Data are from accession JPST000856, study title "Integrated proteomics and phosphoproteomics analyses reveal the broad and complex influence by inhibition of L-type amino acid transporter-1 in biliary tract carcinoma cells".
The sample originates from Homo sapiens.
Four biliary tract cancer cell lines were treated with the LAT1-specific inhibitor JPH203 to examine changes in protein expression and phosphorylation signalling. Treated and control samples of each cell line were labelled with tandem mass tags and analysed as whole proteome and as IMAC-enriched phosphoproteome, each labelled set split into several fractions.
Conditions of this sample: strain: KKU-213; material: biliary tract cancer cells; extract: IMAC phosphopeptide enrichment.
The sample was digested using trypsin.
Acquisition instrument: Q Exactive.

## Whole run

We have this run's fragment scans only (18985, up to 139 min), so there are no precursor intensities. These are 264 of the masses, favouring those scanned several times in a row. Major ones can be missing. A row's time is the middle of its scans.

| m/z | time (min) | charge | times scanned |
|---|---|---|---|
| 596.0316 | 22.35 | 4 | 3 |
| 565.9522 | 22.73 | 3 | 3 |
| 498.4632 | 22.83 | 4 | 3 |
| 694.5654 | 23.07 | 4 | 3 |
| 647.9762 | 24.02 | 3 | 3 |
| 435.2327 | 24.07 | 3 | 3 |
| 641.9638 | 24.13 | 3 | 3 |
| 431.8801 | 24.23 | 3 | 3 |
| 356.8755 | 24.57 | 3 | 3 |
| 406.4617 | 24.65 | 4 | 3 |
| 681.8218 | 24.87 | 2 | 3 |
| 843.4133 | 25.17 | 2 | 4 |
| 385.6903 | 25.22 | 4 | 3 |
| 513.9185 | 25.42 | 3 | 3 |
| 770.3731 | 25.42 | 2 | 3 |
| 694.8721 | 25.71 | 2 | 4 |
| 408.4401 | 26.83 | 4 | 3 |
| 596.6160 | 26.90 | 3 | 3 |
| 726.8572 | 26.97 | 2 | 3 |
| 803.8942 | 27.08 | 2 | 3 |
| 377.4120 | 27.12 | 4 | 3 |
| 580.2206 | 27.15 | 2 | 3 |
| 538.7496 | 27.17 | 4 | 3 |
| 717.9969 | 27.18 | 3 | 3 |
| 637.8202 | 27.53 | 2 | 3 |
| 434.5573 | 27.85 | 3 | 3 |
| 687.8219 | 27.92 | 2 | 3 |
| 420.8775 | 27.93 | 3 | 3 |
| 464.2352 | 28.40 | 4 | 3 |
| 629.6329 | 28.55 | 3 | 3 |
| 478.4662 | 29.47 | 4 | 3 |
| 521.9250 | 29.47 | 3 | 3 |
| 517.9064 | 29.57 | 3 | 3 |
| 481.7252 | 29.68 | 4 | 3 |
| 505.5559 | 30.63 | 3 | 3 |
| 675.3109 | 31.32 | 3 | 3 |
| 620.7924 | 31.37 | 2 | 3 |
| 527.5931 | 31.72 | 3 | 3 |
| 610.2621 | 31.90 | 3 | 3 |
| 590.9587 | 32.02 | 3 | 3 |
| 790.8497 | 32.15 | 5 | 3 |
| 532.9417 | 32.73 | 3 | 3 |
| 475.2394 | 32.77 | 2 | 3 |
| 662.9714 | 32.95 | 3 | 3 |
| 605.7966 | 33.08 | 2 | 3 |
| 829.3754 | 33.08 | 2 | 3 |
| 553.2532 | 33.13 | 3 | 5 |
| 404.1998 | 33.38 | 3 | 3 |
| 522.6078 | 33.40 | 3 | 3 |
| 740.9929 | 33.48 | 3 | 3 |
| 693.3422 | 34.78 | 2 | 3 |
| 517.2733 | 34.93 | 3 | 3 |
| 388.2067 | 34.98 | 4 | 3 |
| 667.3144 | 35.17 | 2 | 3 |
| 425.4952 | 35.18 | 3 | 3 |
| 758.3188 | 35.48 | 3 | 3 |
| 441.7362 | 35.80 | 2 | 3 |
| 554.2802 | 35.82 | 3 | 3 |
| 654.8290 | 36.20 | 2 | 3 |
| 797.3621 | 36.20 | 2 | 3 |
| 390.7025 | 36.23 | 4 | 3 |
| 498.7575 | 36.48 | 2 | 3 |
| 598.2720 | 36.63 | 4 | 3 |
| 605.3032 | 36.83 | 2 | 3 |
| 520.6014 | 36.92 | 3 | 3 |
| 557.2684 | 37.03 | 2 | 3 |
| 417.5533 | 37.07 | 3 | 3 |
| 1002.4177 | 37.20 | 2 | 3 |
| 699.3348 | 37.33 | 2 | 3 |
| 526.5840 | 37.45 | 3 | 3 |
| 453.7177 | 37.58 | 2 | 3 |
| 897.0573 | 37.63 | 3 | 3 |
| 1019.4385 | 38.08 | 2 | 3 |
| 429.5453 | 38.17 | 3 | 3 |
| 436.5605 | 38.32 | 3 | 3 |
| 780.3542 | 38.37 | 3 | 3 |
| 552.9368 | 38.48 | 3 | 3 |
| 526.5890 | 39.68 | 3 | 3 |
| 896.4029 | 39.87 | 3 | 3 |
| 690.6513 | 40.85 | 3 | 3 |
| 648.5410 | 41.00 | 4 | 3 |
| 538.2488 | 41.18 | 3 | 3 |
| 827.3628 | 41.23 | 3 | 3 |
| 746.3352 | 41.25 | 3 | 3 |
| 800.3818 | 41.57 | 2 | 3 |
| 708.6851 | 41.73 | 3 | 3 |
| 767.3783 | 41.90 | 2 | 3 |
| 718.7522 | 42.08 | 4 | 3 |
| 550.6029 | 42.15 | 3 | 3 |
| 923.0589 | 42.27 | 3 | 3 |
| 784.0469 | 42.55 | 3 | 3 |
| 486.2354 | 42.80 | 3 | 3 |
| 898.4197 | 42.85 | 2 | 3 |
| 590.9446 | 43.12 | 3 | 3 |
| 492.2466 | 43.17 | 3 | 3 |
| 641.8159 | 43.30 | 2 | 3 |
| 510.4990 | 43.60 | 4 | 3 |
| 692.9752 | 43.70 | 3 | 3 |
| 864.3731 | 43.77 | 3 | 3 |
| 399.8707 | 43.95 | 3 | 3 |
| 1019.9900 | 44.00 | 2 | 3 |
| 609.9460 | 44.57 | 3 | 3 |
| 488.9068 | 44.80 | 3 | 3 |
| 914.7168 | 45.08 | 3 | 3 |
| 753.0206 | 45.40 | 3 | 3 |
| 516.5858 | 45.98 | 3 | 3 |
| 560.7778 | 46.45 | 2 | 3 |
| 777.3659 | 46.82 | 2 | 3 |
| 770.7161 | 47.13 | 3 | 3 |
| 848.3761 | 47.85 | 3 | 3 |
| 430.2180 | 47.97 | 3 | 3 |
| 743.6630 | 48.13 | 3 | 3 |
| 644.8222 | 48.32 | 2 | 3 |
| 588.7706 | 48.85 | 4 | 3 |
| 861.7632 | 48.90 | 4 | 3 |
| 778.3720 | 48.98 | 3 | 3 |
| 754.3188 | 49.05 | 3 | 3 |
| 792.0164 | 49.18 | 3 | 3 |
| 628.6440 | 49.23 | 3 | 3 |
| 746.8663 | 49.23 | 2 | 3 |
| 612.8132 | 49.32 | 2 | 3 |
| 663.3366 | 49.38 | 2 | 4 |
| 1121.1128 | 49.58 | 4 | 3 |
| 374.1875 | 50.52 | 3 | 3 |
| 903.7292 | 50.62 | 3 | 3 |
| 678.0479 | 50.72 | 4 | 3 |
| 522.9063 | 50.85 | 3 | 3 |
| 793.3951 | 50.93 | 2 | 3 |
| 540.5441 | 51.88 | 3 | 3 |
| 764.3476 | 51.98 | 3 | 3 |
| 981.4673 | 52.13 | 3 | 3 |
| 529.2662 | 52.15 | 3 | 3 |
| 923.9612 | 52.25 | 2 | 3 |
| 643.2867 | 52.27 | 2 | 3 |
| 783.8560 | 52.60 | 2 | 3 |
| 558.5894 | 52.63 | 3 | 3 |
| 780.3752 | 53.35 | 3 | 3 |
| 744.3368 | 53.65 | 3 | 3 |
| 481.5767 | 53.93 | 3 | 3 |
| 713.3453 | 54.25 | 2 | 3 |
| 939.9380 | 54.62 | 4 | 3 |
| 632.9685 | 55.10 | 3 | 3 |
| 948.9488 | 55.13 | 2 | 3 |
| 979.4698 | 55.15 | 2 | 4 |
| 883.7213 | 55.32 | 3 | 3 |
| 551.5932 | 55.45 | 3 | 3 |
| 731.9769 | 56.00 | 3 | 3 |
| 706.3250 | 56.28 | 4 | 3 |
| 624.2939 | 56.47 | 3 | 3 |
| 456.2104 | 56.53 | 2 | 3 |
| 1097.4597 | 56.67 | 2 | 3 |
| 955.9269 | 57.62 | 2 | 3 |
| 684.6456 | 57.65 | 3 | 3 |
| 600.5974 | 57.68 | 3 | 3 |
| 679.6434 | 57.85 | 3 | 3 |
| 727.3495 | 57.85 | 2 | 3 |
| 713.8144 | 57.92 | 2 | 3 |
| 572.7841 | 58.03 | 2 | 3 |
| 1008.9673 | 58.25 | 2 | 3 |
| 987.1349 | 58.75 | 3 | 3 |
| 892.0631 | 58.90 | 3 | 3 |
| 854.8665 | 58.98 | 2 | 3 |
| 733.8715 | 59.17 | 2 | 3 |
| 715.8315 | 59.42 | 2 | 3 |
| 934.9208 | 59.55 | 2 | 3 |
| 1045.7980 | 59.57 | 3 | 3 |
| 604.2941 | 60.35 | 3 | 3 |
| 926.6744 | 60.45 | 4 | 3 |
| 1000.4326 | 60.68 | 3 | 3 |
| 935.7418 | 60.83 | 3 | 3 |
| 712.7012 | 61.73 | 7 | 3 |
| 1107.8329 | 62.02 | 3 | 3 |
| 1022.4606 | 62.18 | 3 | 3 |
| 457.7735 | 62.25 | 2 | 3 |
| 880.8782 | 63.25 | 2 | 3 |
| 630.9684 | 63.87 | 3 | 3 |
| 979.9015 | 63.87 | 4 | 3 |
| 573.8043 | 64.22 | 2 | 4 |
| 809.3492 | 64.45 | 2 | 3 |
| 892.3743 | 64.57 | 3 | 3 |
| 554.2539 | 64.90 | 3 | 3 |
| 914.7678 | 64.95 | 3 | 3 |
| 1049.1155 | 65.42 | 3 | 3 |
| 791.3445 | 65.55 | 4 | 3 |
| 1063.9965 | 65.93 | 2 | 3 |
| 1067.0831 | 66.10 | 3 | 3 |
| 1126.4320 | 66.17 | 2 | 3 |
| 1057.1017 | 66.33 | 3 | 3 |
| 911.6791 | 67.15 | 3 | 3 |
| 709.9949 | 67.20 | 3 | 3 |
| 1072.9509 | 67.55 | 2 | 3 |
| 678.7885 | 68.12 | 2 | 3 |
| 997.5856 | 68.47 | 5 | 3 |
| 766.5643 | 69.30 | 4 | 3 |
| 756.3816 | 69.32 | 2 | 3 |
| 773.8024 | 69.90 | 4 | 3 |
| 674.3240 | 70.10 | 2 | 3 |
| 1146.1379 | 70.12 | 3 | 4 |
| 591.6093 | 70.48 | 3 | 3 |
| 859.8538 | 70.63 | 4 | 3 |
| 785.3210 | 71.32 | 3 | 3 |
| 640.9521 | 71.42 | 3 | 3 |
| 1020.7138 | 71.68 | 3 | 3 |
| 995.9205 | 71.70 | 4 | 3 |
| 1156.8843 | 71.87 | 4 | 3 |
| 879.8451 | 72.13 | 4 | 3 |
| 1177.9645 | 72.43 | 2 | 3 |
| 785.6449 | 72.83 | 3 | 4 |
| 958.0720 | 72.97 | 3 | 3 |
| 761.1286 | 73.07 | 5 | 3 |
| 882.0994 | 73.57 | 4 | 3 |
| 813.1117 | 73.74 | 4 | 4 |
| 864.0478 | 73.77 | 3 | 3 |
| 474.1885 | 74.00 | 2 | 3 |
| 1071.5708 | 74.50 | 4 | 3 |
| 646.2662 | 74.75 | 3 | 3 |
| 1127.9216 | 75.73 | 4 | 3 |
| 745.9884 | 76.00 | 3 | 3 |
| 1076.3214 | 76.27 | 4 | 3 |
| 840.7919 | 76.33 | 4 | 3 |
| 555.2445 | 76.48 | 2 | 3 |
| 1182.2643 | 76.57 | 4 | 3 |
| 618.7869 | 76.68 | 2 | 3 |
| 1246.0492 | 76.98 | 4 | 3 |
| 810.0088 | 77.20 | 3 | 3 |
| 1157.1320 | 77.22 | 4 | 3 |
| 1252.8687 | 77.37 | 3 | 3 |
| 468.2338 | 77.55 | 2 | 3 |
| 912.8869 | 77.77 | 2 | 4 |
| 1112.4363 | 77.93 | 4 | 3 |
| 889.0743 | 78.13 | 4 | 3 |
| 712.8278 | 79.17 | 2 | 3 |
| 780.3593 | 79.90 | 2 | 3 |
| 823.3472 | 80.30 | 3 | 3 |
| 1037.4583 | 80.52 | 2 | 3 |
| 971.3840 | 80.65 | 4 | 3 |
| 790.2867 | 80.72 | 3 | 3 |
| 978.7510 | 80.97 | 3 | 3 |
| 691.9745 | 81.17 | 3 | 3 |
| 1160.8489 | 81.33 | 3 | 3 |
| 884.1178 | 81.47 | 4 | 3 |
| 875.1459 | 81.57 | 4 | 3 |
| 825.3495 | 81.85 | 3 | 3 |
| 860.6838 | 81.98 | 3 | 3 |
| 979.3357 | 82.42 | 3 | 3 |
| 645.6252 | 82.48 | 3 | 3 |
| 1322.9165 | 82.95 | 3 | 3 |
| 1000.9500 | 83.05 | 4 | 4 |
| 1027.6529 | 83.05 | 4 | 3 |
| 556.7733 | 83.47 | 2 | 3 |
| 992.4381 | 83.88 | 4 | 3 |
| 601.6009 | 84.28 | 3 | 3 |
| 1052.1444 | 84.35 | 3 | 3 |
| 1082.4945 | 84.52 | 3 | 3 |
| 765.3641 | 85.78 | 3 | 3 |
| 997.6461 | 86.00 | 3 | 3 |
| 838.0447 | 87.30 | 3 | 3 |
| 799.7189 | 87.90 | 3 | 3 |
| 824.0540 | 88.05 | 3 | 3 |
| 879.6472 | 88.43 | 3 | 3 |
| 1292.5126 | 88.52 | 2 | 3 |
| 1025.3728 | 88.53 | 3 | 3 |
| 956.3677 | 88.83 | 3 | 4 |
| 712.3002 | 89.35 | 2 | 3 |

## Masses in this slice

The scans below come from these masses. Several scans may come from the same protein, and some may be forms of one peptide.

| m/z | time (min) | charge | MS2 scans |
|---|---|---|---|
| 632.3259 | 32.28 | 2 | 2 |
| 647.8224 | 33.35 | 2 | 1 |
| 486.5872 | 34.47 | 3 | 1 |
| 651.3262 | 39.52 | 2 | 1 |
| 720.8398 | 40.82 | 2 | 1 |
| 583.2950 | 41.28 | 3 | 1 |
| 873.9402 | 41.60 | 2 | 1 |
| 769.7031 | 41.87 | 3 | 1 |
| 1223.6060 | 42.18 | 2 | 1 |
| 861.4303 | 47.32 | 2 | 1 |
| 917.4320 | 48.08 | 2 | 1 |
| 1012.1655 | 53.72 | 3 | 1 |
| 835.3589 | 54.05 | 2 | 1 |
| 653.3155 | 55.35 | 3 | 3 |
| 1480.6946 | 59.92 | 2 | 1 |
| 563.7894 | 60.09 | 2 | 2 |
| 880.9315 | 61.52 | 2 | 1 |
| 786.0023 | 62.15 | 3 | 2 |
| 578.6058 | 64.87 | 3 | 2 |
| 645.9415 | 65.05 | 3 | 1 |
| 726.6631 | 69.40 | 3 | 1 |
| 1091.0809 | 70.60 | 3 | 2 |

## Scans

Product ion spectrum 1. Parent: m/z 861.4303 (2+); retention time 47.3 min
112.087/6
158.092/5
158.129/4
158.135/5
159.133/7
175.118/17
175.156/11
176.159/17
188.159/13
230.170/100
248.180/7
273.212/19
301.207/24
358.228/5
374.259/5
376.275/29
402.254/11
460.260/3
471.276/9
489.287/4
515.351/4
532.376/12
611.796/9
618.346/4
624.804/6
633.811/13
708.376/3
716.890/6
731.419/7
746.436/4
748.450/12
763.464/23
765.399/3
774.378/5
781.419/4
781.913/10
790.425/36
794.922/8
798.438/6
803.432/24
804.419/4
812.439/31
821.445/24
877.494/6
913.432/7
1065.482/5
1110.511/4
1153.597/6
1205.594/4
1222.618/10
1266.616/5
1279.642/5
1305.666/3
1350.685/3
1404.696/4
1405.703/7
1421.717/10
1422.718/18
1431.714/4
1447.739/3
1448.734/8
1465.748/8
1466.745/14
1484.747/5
Annotated peaks: 230.170 (whole tag) | 812.439 (prec-H3PO4^2) | 376.275 (y(1)) | 301.207 (b(1)) | 273.212 (a(1)) | 748.450 (y(4)) | 532.376 (y(2)) | 402.254 (b(2)) | 1222.618 (y(8)-H3PO4) | 471.276 (b(3)-H3PO4) | 731.419 (y(4)-NH3) | 624.804 (b(9)-H3PO4^2) | 877.494 (y(5)) | 112.087 (imm R-NH3) | 1153.597 (y(7)) | 374.259 (a(2)) | 515.351 (y(2)-NH3) | 618.346 (b(4)-H3PO4)
Interpretation: (+229.16)-ATS(+79.97)FEESERK(+229.16)
Conf.: very high, 99%
Could also be: none close
From: Rho GTPase-activating protein 29 (ARHGAP29, Q52LW3)

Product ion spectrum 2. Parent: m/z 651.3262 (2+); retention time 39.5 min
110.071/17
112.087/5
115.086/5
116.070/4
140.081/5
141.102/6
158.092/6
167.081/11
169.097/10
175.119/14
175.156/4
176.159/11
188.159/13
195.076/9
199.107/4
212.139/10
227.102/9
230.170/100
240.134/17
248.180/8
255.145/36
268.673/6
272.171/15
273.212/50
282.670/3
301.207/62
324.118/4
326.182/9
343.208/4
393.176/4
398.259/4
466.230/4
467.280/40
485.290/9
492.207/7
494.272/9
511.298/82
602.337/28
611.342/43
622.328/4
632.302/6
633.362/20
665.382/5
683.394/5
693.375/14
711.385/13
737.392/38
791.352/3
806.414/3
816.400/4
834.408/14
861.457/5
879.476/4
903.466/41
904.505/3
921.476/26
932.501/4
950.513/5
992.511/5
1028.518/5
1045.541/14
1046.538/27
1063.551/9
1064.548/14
Annotated peaks: 230.170 (whole tag) | 511.298 (y(5)) | 301.207 (b(1)) | 273.212 (a(1)) | 903.466 (y(9)-H3PO4) | 467.280 (b(3)-H3PO4) | 737.392 (y(7)) | 255.145 (y(2)-NH3) | 602.337 (prec-H3PO4^2) | 240.134 (int. PAA) | 272.171 (y(2)) | 693.375 (b(5)-H3PO4) | 175.119 (y(1)) | 169.097 (int. PA) | 494.272 (y(5)-NH3) | 227.102 (int. PE) | 326.182 (y(3)-NH3) | 141.102 (int. PA-CO) | 158.092 (y(1)-NH3) | 112.087 (imm R-NH3) | 861.457 (b(7)-H3PO4) | 622.328 (y(6)-H2O) | 466.230 (int. PEPAA) | 932.501 (b(8)-H3PO4) | 343.208 (y(3)) | 199.107 (int. PE-CO) | 398.259 (b(2)) | 806.414 (y(8)-H3PO4) | 791.352 (b(5))
Interpretation: (+229.16)-APS(+79.97)PEPAAPR
Conf.: very high, 99%
Could also be: none close
From: B-cell lymphoma 3 protein (BCL3, P20749)

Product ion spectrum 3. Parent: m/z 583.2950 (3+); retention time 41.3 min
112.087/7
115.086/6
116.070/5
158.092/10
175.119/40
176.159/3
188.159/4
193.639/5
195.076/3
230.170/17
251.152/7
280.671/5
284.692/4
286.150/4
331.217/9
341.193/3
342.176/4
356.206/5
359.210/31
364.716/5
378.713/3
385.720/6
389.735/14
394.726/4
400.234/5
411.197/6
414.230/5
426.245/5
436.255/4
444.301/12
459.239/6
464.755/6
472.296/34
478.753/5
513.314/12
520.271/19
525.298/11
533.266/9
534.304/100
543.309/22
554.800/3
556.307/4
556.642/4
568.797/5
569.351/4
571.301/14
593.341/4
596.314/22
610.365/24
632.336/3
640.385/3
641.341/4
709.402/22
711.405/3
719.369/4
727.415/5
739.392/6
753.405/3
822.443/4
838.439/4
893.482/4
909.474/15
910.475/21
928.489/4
Annotated peaks: 175.119 (y(1)) | 610.365 (y(5)) | 520.271 (b(8)-H3PO4^2) | 230.170 (whole tag) | 571.301 (b(3)-NH3) | 513.314 (y(4)) | 158.092 (y(1)-NH3) | 112.087 (imm R-NH3) | 251.152 (b(2)^2) | 739.392 (b(5)-NH3) | 478.753 (b(7)^2) | 414.230 (b(6)^2) | 568.797 (b(9)-H3PO4^2) | 286.150 (y(2)-NH3) | 593.341 (y(5)-NH3) | 436.255 (int. PPLQ) | 893.482 (y(8)-H3PO4) | 822.443 (y(7)-H3PO4) | 378.713 (b(5)^2) | 341.193 (int. RSP)
Interpretation: (+229.16)-DRSPAAET(+79.97)PPLQR selected as M+1
Conf.: very high, 99%
Could also be: none close
From: Epidermal growth factor receptor kinase substrate 8-like protein 1 (EPS8L1, Q8TE68)

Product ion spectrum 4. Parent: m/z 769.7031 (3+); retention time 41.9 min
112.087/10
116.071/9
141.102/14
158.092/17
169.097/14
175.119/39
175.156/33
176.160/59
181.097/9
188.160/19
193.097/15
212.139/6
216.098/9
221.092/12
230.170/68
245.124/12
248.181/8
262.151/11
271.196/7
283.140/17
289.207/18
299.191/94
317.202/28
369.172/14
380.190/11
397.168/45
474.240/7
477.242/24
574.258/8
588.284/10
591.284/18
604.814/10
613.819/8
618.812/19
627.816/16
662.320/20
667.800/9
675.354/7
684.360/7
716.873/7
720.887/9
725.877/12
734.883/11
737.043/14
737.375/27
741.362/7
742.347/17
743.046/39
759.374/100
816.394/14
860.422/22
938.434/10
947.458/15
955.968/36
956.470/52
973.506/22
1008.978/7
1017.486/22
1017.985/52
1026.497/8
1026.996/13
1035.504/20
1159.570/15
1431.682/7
Annotated peaks: 759.374 (y(7)) | 230.170 (whole tag) | 956.470 (y(18)^2 M+1) | 397.168 (b(1)) | 175.119 (y(1)) | 955.968 (y(18)^2) | 737.375 (prec-H3PO4^3 M+1) | 477.242 (y(4)) | 973.506 (y(9)) | 860.422 (y(8)) | 662.320 (y(6)) | 618.812 (b(10)-H3PO4^2) | 742.347 (y(7)-NH3) | 158.092 (y(1)-NH3) | 283.140 (int. PAN) | 1159.570 (y(11)) | 947.458 (y(18)-NH3^2) | 169.097 (int. PA) | 141.102 (int. PA-CO) | 369.172 (a(1)) | 737.043 (prec-H3PO4^3) | 245.124 (y(2)-NH3) | 725.877 (b(12)-H3PO4^2) | 262.151 (y(2)) | 380.190 (y(7)^2) | 112.087 (imm R-NH3) | 216.098 (int. SQ) | 667.800 (b(10)^2) | 574.258 (y(5)-NH3) | 741.362 (y(7)-H2O) | 675.354 (b(11)-H3PO4^2) | 1431.682 (y(14))
Interpretation: (+229.16)-S(+79.97)PPREGSQGELTPANSQSR
Conf.: very high, 99%
Could also be: none close
From: COP9 signalosome complex subunit 1 (GPS1, Q13098)

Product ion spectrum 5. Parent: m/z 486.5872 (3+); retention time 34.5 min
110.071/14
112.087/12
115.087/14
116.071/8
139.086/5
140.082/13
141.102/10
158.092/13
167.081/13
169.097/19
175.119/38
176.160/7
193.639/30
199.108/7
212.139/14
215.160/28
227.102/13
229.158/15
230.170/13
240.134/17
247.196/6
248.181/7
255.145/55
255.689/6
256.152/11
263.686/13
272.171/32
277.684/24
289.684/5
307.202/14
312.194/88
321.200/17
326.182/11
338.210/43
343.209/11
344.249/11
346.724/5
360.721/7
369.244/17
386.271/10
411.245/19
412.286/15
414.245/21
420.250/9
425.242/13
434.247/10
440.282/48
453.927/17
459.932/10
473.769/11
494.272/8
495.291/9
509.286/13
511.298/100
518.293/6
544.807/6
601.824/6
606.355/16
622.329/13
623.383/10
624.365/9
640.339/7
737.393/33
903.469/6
Compared with scan 2, this peptide measures about 156.10 Da heavier. Recurring here: that scan's y(1), y(2), y(3), y(5) and y(7).
Annotated peaks: 511.298 (y(5)) | 312.194 (b(4)-H3PO4^2) | 255.145 (y(2)-NH3) | 440.282 (b(2)-NH3) | 175.119 (y(1)) | 737.393 (y(7)) | 272.171 (y(2)) | 193.639 (b(1)^2) | 277.684 (b(3)^2) | 414.245 (y(4)) | 169.097 (int. AP) | 453.927 (prec-H3PO4^3) | 240.134 (int. PAA) | 229.158 (b(2)^2) | 230.170 (whole tag) | 425.242 (b(6)-H3PO4^2) | 622.329 (y(6)-H2O) | 227.102 (int. PE) | 158.092 (y(1)-NH3) | 509.286 (b(8)-H3PO4^2) | 112.087 (imm R-NH3) | 256.152 (y(5)^2) | 473.769 (b(7)-H3PO4^2) | 326.182 (y(3)-NH3) | 343.209 (y(3)) | 623.383 (b(4)-H3PO4) | 141.102 (int. AP-CO) | 386.271 (b(1)) | 494.272 (y(5)-NH3) | 360.721 (b(5)-H3PO4^2) | 199.108 (int. PE-CO) | 640.339 (y(6)) | 544.807 (b(9)-H3PO4^2) | 903.469 (y(9)-H3PO4)
Interpretation: (+229.16)-RAPS(+79.97)PEPAAPR
Conf.: very high, 99%
Could also be: none close
From: B-cell lymphoma 3 protein (BCL3, P20749)

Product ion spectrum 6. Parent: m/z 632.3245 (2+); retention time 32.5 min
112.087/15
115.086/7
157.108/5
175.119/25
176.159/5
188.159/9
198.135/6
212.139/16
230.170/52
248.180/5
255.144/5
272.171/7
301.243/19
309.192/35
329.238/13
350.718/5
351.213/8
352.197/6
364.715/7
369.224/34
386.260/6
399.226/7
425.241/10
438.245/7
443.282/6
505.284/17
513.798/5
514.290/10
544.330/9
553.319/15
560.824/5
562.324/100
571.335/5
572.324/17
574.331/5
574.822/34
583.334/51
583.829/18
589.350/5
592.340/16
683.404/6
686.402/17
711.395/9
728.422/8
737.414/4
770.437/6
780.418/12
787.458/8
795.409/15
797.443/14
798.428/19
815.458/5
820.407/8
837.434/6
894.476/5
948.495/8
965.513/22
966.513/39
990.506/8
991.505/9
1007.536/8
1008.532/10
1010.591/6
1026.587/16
Annotated peaks: 230.170 (whole tag) | 583.334 (prec-H3PO4^2) | 175.119 (y(1)) | 112.087 (imm R-NH3) | 711.395 (b(5)-NH3) | 728.422 (b(5)) | 438.245 (y(4)-H3PO4) | 364.715 (b(5)^2) | 272.171 (y(2)) | 255.144 (y(2)-NH3) | 157.108 (y(1)-H2O)
Interpretation: (+229.16)-ASRSPPS(+79.97)PR
Conf.: very low, 35%
Could also be: (+229.16)-ASRS(+79.97)PSPPR - very low, 10%; (+229.16)-ASRS(+79.97)PPSPR - very low, 5%; other - low, 50%
From: Uncharacterized protein C16orf95 (C16orf95, Q9H693), if the peptide is right

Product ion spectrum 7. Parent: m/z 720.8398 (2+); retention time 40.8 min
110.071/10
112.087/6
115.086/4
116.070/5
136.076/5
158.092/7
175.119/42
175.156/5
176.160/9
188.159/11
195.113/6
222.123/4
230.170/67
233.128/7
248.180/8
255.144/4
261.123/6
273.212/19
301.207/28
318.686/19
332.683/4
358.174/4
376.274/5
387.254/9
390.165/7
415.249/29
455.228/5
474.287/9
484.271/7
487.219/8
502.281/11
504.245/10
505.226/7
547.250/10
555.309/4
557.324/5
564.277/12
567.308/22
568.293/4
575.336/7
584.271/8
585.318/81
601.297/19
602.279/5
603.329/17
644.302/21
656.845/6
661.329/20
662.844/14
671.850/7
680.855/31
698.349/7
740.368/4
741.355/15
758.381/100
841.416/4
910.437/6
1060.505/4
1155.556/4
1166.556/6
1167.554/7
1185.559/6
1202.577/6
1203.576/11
Annotated peaks: 758.381 (y(6)) | 585.318 (b(4)-H3PO4) | 230.170 (whole tag) | 175.119 (y(1)) | 415.249 (b(2)) | 301.207 (b(1)) | 644.302 (y(5)-NH3) | 661.329 (y(5)) | 273.212 (a(1)) | 741.355 (y(6)-NH3) | 564.277 (y(4)) | 502.281 (b(3)) | 547.250 (y(4)-NH3) | 474.287 (a(3)) | 387.254 (a(2)) | 487.219 (int. PPYE) | 584.271 (int. PPPYE) | 233.128 (int. PY-CO) | 671.850 (prec-H3PO4^2) | 390.165 (int. PYE) | 158.092 (y(1)-NH3) | 484.271 (b(3)-H2O) | 195.113 (int. PP) | 112.087 (imm R-NH3) | 261.123 (int. PY) | 455.228 (int. PPPY) | 136.076 (imm Y) | 740.368 (y(6)-H2O) | 358.174 (int. PPY) | 841.416 (y(7)-H3PO4)
Interpretation: (+229.16)-ANST(+79.97)PPPYER
Conf.: very high, 98%
Could also be: none close
From: RNA-binding protein 14 (RBM14, Q96PK6)

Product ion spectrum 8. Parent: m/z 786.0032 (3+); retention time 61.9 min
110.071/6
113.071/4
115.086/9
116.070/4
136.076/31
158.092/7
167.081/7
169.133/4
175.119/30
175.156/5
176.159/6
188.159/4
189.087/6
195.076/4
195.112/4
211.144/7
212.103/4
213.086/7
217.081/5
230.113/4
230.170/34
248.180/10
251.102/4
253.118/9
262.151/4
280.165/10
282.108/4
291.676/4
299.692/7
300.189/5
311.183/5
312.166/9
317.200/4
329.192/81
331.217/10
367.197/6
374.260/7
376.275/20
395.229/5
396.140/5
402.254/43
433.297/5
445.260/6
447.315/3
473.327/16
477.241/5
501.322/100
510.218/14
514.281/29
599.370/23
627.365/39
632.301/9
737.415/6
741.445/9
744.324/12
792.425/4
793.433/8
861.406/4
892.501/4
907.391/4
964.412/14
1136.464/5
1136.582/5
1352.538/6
Annotated peaks: 501.322 (b(3)) | 402.254 (b(2)) | 230.170 (whole tag) | 136.076 (imm Y) | 175.119 (y(1)) | 473.327 (a(3)) | 964.412 (y(18)-H3PO4^2) | 331.217 (b(1)) | 158.092 (y(1)-NH3) | 374.260 (a(2)) | 477.241 (y(4)) | 395.229 (int. PPLS) | 262.151 (y(2))
Interpretation: (+229.16)-TAVPPLSEGDGY(+79.97)SS(+79.97)ENTSR
Conf.: very low, 20%
Could also be: (+229.16)-TAVPPLS(+79.97)EGDGYS(+79.97)SENTSR - very low, 15%; (+229.16)-TAVPPLS(+79.97)EGDGY(+79.97)SSENTSR - very low, 15%; (+229.16)-TAVPPLS(+79.97)EGDGYSS(+79.97)ENTSR - very low, 15%; other - very low, 35%
From: Histone-lysine N-methyltransferase SETD2 (SETD2, Q9BYW2), if the peptide is right

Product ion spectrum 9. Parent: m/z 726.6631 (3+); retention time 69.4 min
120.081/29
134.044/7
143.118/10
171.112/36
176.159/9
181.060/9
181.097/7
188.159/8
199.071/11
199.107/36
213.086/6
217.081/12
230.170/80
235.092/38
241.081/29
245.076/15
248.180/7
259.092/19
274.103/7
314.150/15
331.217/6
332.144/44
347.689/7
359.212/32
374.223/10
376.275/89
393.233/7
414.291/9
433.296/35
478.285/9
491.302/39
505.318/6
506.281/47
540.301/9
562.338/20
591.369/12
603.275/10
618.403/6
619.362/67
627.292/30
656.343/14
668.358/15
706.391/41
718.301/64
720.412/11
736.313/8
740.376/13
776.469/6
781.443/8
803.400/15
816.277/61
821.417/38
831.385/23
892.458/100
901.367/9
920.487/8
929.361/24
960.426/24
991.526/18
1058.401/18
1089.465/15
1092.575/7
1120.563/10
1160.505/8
Annotated peaks: 376.275 (y(1)) | 230.170 (whole tag) | 619.362 (y(4)) | 718.301 (b(5)-H3PO4) | 816.277 (b(5)) | 706.391 (y(5)) | 491.302 (y(2)) | 821.417 (y(6)) | 171.112 (int. AV) | 241.081 (int. EE-H2O) | 929.361 (b(6)) | 960.426 (b(7)-H3PO4) | 831.385 (b(6)-H3PO4) | 562.338 (y(3)) | 259.092 (int. EE) | 1058.401 (b(7)) | 991.526 (y(8)) | 1089.465 (b(8)-H3PO4) | 803.400 (y(6)-H2O) | 603.275 (b(4)-H3PO4) | 374.223 (b(2)) | 143.118 (int. AV-CO) | 1120.563 (y(9)) | 901.367 (a(6)) | 920.487 (y(7)) | 1160.505 (b(9)-H3PO4)
Interpretation: (+229.16)-SGC(+57.02)S(+79.97)DLEEAVDSGADK(+229.16)
Conf.: high, 95%
Could also be: none close
From: Golgi-specific brefeldin A-resistance guanine nucleotide exchange factor 1 (GBF1, Q92538)

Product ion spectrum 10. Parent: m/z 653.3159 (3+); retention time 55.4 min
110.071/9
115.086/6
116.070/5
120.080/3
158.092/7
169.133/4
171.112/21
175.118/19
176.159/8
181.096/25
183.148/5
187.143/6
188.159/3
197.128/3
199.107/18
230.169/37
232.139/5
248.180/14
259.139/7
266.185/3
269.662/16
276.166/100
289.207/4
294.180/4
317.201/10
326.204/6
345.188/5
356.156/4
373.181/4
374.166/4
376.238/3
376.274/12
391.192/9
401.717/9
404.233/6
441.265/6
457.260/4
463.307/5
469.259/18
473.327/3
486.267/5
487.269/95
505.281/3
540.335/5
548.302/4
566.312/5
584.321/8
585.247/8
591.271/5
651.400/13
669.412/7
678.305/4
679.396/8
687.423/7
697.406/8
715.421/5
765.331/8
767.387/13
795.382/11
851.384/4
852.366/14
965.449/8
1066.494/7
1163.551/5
Annotated peaks: -
Interpretation: unknown

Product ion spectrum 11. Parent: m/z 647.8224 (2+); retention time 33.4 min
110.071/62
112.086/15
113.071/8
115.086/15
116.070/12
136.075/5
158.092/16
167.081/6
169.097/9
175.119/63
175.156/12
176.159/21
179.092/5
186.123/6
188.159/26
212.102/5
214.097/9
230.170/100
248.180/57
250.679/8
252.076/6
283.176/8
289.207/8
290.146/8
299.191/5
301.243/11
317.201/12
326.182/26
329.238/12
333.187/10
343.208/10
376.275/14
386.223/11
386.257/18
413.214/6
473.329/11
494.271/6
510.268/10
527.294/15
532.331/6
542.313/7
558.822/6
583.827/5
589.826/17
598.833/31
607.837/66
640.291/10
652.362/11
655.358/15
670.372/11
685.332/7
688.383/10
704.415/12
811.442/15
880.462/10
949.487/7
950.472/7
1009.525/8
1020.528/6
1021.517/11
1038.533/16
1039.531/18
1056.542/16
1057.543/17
Annotated peaks: 230.170 (whole tag) | 175.119 (y(1)) | 598.833 (prec-H3PO4^2) | 326.182 (y(3)-NH3) | 158.092 (y(1)-NH3) | 527.294 (y(5)) | 655.358 (y(6)) | 811.442 (y(8)) | 112.086 (imm R-NH3) | 317.201 (b(1)) | 670.372 (b(5)-H3PO4) | 386.223 (b(2)-H3PO4) | 343.208 (y(3)) | 640.291 (b(4)) | 510.268 (y(5)-NH3) | 880.462 (y(9)-H3PO4) | 289.207 (a(1)) | 542.313 (b(4)-H3PO4) | 413.214 (y(4)-NH3)
Interpretation: (+229.16)-SS(+79.97)GVQPSPAR
Conf.: high, 95%
Could also be: none close
From: Disabled homolog 2-interacting protein (DAB2IP, Q5VWQ8)

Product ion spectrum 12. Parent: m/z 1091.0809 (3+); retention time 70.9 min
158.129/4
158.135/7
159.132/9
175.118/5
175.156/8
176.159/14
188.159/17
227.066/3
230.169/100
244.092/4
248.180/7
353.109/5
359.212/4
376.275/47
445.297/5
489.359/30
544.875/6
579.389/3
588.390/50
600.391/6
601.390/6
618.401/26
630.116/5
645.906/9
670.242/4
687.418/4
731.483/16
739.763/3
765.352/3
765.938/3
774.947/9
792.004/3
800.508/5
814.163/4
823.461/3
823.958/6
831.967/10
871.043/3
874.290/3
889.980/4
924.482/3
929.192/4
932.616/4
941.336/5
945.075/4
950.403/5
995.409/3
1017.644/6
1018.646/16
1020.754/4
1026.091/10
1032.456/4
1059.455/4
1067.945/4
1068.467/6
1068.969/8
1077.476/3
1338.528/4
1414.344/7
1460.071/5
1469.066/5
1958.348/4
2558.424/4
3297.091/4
Annotated peaks: -
Interpretation: no confident match

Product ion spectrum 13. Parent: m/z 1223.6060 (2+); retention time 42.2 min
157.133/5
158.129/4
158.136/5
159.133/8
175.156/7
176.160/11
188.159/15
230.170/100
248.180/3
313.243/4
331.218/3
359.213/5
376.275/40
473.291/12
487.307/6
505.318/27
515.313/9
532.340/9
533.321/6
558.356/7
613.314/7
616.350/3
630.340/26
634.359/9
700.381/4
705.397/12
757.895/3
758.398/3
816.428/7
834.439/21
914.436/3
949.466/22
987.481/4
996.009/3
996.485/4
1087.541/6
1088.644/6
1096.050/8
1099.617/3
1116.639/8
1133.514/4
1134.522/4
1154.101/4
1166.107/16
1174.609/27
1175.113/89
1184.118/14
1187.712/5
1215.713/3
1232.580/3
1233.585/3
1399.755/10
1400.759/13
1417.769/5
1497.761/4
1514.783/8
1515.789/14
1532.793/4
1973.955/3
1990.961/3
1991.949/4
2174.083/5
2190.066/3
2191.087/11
Annotated peaks: 230.170 (whole tag) | 376.275 (y(1)) | 505.318 (y(2)) | 1174.609 (prec-H3PO4^2) | 630.340 (b(3)) | 949.466 (y(6)) | 834.439 (y(5)) | 1515.789 (b(9)-H3PO4 M+1) | 1400.759 (b(8)-H3PO4 M+1) | 705.397 (y(4)) | 1399.755 (b(8)-H3PO4) | 515.313 (b(2)) | 634.359 (y(3)) | 1514.783 (b(9)-H3PO4) | 1116.639 (b(5)) | 816.428 (y(5)-H2O) | 613.314 (b(3)-NH3) | 487.307 (y(2)-H2O) | 1088.644 (a(5)) | 359.213 (b(1)) | 1187.712 (a(6)) | 700.381 (b(8)-H3PO4^2) | 1134.522 (y(8)-H3PO4 M+1) | 1133.514 (y(8)-H3PO4) | 758.398 (b(9)-H3PO4^2 M+1) | 1233.585 (y(9)-H3PO4 M+1) | 1215.713 (b(6)) | 616.350 (y(3)-H2O) | 331.218 (a(1)) | 757.895 (b(9)-H3PO4^2) | 1232.580 (y(9)-H3PO4) | 1099.617 (b(5)-NH3)
Interpretation: (+229.16)-ERDK(+229.16)EVS(+79.97)DDEAEEK(+229.16)
Conf.: very high, 99%
Could also be: none close
From: Heat shock protein HSP 90-alpha (HSP90AA1, P07900)

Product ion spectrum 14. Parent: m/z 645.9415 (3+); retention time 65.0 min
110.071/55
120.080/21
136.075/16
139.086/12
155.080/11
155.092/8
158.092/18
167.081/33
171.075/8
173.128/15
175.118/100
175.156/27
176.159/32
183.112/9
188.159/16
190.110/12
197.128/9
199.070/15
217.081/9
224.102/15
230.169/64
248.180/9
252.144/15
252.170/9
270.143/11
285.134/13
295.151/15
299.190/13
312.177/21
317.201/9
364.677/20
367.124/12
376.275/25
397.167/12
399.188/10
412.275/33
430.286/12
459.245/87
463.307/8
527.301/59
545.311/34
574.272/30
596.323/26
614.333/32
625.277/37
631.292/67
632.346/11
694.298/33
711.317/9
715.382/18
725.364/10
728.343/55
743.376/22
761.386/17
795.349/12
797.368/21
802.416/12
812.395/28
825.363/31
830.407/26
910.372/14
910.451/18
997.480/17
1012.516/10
Annotated peaks: 175.118 (y(1)) | 459.245 (y(3)) | 631.292 (y(5)) | 230.169 (whole tag) | 527.301 (b(3)-H3PO4) | 110.071 (imm H) | 728.343 (y(6)) | 625.277 (b(3)) | 412.275 (b(2)-H3PO4) | 694.298 (b(4)-H2O) | 614.333 (b(4)-H3PO4) | 574.272 (y(4)) | 830.407 (b(6)-H3PO4) | 743.376 (b(5)-H3PO4) | 312.177 (y(2)) | 797.368 (y(7)-H3PO4) | 120.080 (imm F) | 364.677 (y(6)^2) | 158.092 (y(1)-NH3) | 910.451 (y(8)-H3PO4) | 997.480 (y(9)-H3PO4) | 199.070 (int. SE-H2O) | 295.151 (y(2)-NH3) | 910.372 (b(6)-H2O) | 285.134 (int. FH) | 397.167 (b(1)) | 155.080 (int. PG) | 399.188 (y(7)-H3PO4^2) | 711.317 (y(6)-NH3) | 217.081 (int. SE)
Interpretation: (+229.16)-S(+79.97)LDSESIS(+79.97)PGDFHR
Conf.: high, 95%
Could also be: none close
From: Rho GTPase-activating protein 29 (ARHGAP29, Q52LW3)

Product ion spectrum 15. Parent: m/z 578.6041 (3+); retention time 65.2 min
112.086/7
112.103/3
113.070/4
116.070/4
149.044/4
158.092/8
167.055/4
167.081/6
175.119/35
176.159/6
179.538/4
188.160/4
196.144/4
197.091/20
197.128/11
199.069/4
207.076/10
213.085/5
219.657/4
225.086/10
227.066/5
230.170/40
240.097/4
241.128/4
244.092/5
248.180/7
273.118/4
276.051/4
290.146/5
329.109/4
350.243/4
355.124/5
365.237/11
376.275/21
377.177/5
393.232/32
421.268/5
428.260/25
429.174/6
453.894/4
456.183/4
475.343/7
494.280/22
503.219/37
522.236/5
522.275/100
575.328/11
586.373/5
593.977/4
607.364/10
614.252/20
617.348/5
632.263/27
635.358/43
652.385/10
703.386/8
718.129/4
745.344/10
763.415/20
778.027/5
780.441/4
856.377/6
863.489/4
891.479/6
Annotated peaks: 522.275 (b(2)) | 635.358 (b(3)) | 230.170 (whole tag) | 503.219 (y(5)-H3PO4) | 175.119 (y(1)) | 393.232 (b(1)) | 632.263 (y(6)-H3PO4) | 494.280 (a(2)) | 763.415 (b(4)) | 365.237 (a(1)) | 745.344 (y(7)-H3PO4) | 607.364 (a(3)) | 158.092 (y(1)-NH3) | 112.086 (imm R-NH3) | 891.479 (b(5)) | 377.177 (y(3)) | 617.348 (b(3)-H2O) | 290.146 (y(2)) | 273.118 (y(2)-NH3)
Interpretation: (+229.16)-YELQQLEGS(+79.97)SDR
Conf.: high, 95%
Could also be: (+229.16)-YELQQLEGSS(+79.97)DR - very low, 5%
From: DNA repair protein RAD50 (RAD50, Q92878)

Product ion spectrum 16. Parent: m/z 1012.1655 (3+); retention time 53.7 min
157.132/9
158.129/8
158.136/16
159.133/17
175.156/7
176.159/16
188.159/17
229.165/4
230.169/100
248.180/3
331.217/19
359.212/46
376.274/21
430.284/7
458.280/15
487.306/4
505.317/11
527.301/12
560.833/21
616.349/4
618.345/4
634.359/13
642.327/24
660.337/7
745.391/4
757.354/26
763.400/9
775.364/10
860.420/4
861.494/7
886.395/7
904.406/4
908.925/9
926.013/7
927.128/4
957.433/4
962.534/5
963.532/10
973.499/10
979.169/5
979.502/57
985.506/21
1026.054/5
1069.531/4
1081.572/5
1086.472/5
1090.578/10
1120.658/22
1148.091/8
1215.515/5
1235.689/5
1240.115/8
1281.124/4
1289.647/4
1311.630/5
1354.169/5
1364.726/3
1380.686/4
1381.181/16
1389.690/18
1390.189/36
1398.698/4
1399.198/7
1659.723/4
Annotated peaks: 230.169 (whole tag) | 979.502 (prec-H3PO4^3) | 359.212 (b(1)) | 757.354 (b(5)-H3PO4) | 642.327 (b(4)-H3PO4) | 1120.658 (y(5)) | 560.833 (y(5)^2) | 376.274 (y(1)) | 331.217 (a(1)) | 458.280 (b(2)) | 634.359 (y(3)) | 527.301 (b(3)-H3PO4) | 505.317 (y(2)) | 1090.578 (y(12)^2) | 908.925 (b(12)-H3PO4^2) | 763.400 (y(4)) | 1148.091 (y(13)^2) | 1240.115 (y(15)-H3PO4^2) | 886.395 (b(6)-H3PO4) | 430.284 (a(2)) | 926.013 (y(9)^2) | 861.494 (y(8)^2) | 1081.572 (y(12)-H2O^2) | 1026.054 (y(11)^2) | 1086.472 (b(8)-H3PO4) | 1235.689 (y(6)) | 1215.515 (b(9)-H3PO4) | 618.345 (y(6)^2) | 1289.647 (y(16)-H3PO4^2) | 487.306 (y(2)-H2O) | 745.391 (y(4)-H2O) | 957.433 (b(7)-H3PO4) | 616.349 (y(3)-H2O) | 1281.124 (b(16)-H3PO4^2) | 1364.726 (y(7))
Interpretation: (+229.16)-EVS(+79.97)DDEAEEK(+229.16)EDK(+229.16)EEEK(+229.16)
Conf.: very high, 99%
Could also be: none close
From: Heat shock protein HSP 90-alpha (HSP90AA1, P07900)

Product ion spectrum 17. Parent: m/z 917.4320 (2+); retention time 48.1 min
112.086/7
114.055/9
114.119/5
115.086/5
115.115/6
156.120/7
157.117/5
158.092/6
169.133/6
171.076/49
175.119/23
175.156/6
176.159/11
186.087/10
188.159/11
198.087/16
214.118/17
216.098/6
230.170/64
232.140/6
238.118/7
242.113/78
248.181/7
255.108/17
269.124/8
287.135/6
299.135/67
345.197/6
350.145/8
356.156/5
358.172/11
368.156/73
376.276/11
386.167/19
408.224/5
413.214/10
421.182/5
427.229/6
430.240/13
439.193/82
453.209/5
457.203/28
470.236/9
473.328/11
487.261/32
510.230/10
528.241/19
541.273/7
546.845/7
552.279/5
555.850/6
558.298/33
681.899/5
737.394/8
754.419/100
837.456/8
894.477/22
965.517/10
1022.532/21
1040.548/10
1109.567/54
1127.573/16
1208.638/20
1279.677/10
Annotated peaks: 754.419 (y(8)) | 439.193 (b(6)-H2O) | 242.113 (b(3)) | 368.156 (b(5)-H2O) | 299.135 (b(4)) | 1109.567 (y(13)-H3PO4) | 171.076 (b(2)) | 558.298 (y(6)) | 487.261 (y(5)) | 457.203 (b(6)) | 175.119 (y(1)) | 894.477 (y(10)-H3PO4) | 1022.532 (y(12)-H3PO4) | 1208.638 (y(14)-H3PO4) | 386.167 (b(5)) | 528.241 (b(7)) | 214.118 (a(3)) | 198.087 (int. AGS-H2O) | 430.240 (y(4)) | 358.172 (a(5)) | 1279.677 (y(15)-H3PO4) | 186.087 (int. GAG) | 413.214 (y(4)-NH3) | 965.517 (y(11)-H3PO4) | 510.230 (b(7)-H2O) | 114.055 (b(1)) | 470.236 (y(5)-NH3) | 837.456 (y(9)-H3PO4) | 737.394 (y(8)-NH3) | 112.086 (imm R-NH3) | 541.273 (y(6)-NH3) | 216.098 (int. AGS) | 158.092 (y(1)-NH3) | 232.140 (y(2)) | 287.135 (int. AGSA)
Interpretation: (+42.01)-AGAGSAAVSGAGT(+79.97)PVAGPTGR
Conf.: very high, 99%
Could also be: none close
From: SNARE-associated protein Snapin (SNAPIN, O95295)

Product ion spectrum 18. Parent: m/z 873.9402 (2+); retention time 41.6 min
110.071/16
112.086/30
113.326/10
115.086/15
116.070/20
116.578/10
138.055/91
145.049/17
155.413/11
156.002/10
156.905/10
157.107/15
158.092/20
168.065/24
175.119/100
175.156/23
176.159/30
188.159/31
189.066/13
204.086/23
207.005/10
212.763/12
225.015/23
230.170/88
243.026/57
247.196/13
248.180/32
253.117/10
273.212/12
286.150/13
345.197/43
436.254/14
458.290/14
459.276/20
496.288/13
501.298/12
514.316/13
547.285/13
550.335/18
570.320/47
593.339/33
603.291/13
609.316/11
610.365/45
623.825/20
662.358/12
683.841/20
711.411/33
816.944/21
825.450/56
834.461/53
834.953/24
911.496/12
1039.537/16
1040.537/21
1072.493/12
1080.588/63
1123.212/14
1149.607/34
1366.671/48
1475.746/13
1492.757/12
Annotated peaks: 175.119 (y(1)) | 230.170 (whole tag) | 570.320 (b(3)-H3PO4) | 610.365 (y(5)) | 345.197 (b(1)) | 593.339 (y(5)-NH3) | 711.411 (y(6)) | 112.086 (imm R-NH3) | 158.092 (y(1)-NH3) | 1039.537 (b(8)-H3PO4) | 157.107 (y(1)-H2O) | 436.254 (int. PPLQ) | 286.150 (y(2)-NH3) | 496.288 (y(4)-NH3) | 501.298 (b(2)) | 911.496 (y(8))
Interpretation: (+229.16)-DRS(+79.97)PAAETPPLQR
Conf.: very high, 99%
Could also be: none close
From: Epidermal growth factor receptor kinase substrate 8-like protein 1 (EPS8L1, Q8TE68)

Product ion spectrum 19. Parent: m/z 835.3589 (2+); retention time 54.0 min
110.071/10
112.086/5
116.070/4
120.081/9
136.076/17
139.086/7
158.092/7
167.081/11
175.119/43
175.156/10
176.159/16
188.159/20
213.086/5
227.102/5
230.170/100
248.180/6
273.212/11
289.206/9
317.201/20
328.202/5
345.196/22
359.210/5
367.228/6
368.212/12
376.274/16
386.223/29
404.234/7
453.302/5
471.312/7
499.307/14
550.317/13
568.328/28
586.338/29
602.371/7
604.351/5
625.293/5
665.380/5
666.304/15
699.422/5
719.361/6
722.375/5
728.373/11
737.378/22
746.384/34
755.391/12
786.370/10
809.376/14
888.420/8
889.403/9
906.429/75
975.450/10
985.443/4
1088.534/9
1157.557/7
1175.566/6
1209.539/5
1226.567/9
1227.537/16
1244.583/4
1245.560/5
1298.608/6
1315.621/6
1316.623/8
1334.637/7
Annotated peaks: 230.170 (whole tag) | 906.429 (y(8)) | 175.119 (y(1)) | 386.223 (b(2)-H3PO4) | 317.201 (b(1)) | 136.076 (imm Y) | 666.304 (b(4)-H3PO4) | 499.307 (b(3)-H3PO4) | 809.376 (y(7)) | 786.370 (prec-H3PO4^2) | 975.450 (y(9)-H3PO4) | 289.206 (a(1)) | 1088.534 (y(10)-H3PO4) | 889.403 (y(8)-NH3) | 888.420 (y(8)-H2O) | 158.092 (y(1)-NH3) | 112.086 (imm R-NH3) | 625.293 (y(5))
Interpretation: (+229.16)-SS(+79.97)LS(+79.97)PPSSAYER
Conf.: moderate, 80%
Could also be: (+229.16)-S(+79.97)SLS(+79.97)PPSSAYER - very low, 15%
From: Histone-lysine N-methyltransferase SETD2 (SETD2, Q9BYW2)

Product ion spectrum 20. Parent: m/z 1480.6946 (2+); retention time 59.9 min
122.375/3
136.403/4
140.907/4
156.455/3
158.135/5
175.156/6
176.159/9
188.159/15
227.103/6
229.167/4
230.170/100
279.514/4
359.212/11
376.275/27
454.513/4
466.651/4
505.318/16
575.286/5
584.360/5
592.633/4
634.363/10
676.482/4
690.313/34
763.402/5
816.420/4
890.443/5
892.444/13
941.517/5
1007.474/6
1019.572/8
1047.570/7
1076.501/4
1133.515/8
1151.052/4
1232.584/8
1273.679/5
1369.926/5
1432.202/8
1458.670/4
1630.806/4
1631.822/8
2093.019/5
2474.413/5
Annotated peaks: 230.170 (whole tag) | 690.313 (b(4)) | 376.275 (y(1)) | 505.318 (y(2)) | 892.444 (y(5)) | 359.212 (b(1)) | 634.363 (y(3)) | 1232.584 (y(9)-H3PO4) | 1133.515 (y(8)-H3PO4) | 1019.572 (a(5)) | 1047.570 (b(5)) | 1007.474 (y(6)) | 227.103 (int. PE) | 763.402 (y(4)) | 584.360 (int. K(+229.16)PE) | 575.286 (b(3)) | 1076.501 (y(7)-H3PO4) | 1630.806 (b(10))
Interpretation: (+229.16)-ESEDK(+229.16)PEIEDVGS(+79.97)DEEEEK(+229.16)
Conf.: very high, 99%
Could also be: none close
From: Heat shock protein HSP 90-alpha (HSP90AA1, P07900)

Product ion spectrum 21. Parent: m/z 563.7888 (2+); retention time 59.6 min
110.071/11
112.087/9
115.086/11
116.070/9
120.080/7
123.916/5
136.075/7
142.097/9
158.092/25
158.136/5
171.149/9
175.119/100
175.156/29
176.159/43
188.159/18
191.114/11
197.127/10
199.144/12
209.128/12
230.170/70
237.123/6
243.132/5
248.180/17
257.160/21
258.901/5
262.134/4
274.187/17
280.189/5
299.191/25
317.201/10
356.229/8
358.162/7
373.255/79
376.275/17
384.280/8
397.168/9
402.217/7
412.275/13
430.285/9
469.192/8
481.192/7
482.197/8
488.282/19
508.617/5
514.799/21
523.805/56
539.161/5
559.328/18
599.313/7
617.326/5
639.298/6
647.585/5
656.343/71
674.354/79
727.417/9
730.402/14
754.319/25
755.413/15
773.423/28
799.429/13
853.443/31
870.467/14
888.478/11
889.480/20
Annotated peaks: 175.119 (y(1)) | 373.255 (y(3)) | 656.343 (b(4)-H3PO4) | 230.170 (whole tag) | 158.092 (y(1)-NH3) | 754.319 (b(4)) | 257.160 (y(2)-NH3) | 514.799 (prec-H3PO4^2) | 488.282 (y(4)) | 274.187 (y(2)) | 755.413 (b(5)-H3PO4) | 730.402 (y(6)) | 412.275 (b(2)-H3PO4) | 112.087 (imm R-NH3) | 397.168 (b(1)) | 356.229 (y(3)-NH3) | 599.313 (y(5)-H2O) | 358.162 (int. LED) | 639.298 (b(3)) | 617.326 (y(5))
Interpretation: (+229.16)-S(+79.97)LEDVVR
Conf.: very high, 99%
Could also be: none close
From: Rho GTPase-activating protein 29 (ARHGAP29, Q52LW3) (or a close relative)

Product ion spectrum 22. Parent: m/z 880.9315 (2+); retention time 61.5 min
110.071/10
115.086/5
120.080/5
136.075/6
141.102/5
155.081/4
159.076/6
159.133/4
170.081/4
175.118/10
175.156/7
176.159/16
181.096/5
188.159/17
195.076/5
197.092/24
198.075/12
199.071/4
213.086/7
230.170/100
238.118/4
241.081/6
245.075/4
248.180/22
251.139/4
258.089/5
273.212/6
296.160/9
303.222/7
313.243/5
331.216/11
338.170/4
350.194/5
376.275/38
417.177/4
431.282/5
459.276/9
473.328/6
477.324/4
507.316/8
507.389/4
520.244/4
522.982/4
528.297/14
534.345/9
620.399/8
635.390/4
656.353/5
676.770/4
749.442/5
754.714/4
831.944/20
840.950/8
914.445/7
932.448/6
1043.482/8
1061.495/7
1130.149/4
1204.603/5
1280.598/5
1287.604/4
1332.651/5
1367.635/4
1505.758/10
Annotated peaks: 230.170 (whole tag) | 376.275 (y(1)) | 831.944 (prec-H3PO4^2) | 528.297 (b(3)-H3PO4) | 331.216 (b(1)) | 459.276 (b(2)) | 507.316 (y(2)) | 1043.482 (b(7)-H3PO4) | 620.399 (y(3)) | 914.445 (b(6)-H3PO4) | 303.222 (a(1)) | 1204.603 (y(8)-H3PO4) | 431.282 (a(2)) | 749.442 (y(4)) | 656.353 (b(4)-H3PO4) | 1287.604 (b(9)-H3PO4)
Interpretation: (+229.16)-TQS(+79.97)QEEELMK(+229.16)
Conf.: very high, 99%
Could also be: none close
From: Ewing's tumor-associated antigen 1 (ETAA1, Q9NY74)

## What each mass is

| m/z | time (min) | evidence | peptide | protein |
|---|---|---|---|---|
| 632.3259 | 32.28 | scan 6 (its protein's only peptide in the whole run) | (+229.16)-ASRSPPS(+79.97)PR (only a guess) | C16orf95, if the peptide is right (rests on one peptide) |
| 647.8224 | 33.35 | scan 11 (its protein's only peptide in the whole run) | (+229.16)-SS(+79.97)GVQPSPAR | DAB2IP (rests on one peptide) |
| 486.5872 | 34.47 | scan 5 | (+229.16)-RAPS(+79.97)PEPAAPR | BCL3 |
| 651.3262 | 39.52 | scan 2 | (+229.16)-APS(+79.97)PEPAAPR | BCL3 |
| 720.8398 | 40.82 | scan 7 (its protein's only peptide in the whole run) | (+229.16)-ANST(+79.97)PPPYER | RBM14 (rests on one peptide) |
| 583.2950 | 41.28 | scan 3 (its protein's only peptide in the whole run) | (+229.16)-DRSPAAET(+79.97)PPLQR selected as M+1 | EPS8L1 (rests on one peptide) |
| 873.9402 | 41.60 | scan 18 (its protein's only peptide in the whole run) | (+229.16)-DRS(+79.97)PAAETPPLQR | EPS8L1 (rests on one peptide) |
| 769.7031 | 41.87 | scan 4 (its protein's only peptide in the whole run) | (+229.16)-S(+79.97)PPREGSQGELTPANSQSR | GPS1 (rests on one peptide) |
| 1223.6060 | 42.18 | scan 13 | (+229.16)-ERDK(+229.16)EVS(+79.97)DDEAEEK(+229.16) | HSP90AA1 |
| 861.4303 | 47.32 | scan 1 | (+229.16)-ATS(+79.97)FEESERK(+229.16) | ARHGAP29 |
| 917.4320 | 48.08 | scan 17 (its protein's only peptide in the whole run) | (+42.01)-AGAGSAAVSGAGT(+79.97)PVAGPTGR | SNAPIN (rests on one peptide) |
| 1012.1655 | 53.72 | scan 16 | (+229.16)-EVS(+79.97)DDEAEEK(+229.16)EDK(+229.16)EEEK(+229.16) | HSP90AA1 |
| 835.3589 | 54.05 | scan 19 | (+229.16)-SS(+79.97)LS(+79.97)PPSSAYER (site uncertain) | SETD2 |
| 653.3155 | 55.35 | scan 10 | unassigned | - |
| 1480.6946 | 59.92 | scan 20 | (+229.16)-ESEDK(+229.16)PEIEDVGS(+79.97)DEEEEK(+229.16) | HSP90AA1 |
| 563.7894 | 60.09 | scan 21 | (+229.16)-S(+79.97)LEDVVR | ARHGAP29 (or a close relative) |
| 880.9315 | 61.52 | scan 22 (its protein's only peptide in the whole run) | (+229.16)-TQS(+79.97)QEEELMK(+229.16) | ETAA1 (rests on one peptide) |
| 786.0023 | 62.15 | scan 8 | (+229.16)-TAVPPLSEGDGY(+79.97)SS(+79.97)ENTSR (only a guess) | SETD2, if the peptide is right |
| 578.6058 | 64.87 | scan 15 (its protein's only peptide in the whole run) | (+229.16)-YELQQLEGS(+79.97)SDR (site uncertain) | RAD50 (rests on one peptide) |
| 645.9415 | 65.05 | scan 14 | (+229.16)-S(+79.97)LDSESIS(+79.97)PGDFHR | ARHGAP29 |
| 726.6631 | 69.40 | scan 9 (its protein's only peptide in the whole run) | (+229.16)-SGC(+57.02)S(+79.97)DLEEAVDSGADK(+229.16) | GBF1 (rests on one peptide) |
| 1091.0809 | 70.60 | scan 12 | unassigned | - |

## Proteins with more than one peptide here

- Scans 1, 14 and 21: 3 peptides of Rho GTPase-activating protein 29 (ARHGAP29, Q52LW3). These scans cover residues 499-505, 552-565 and 947-956 of its 1261 residues. 1 of the peptides could also come from a close relative.
- Scans 2 and 5: 2 peptides of B-cell lymphoma 3 protein (BCL3, P20749). These scans cover residues 38-48 of its 454 residues.
- Scans 13, 16 and 20: 3 peptides of Heat shock protein HSP 90-alpha (HSP90AA1, P07900). These scans cover residues 225-245 and 251-269 of its 732 residues.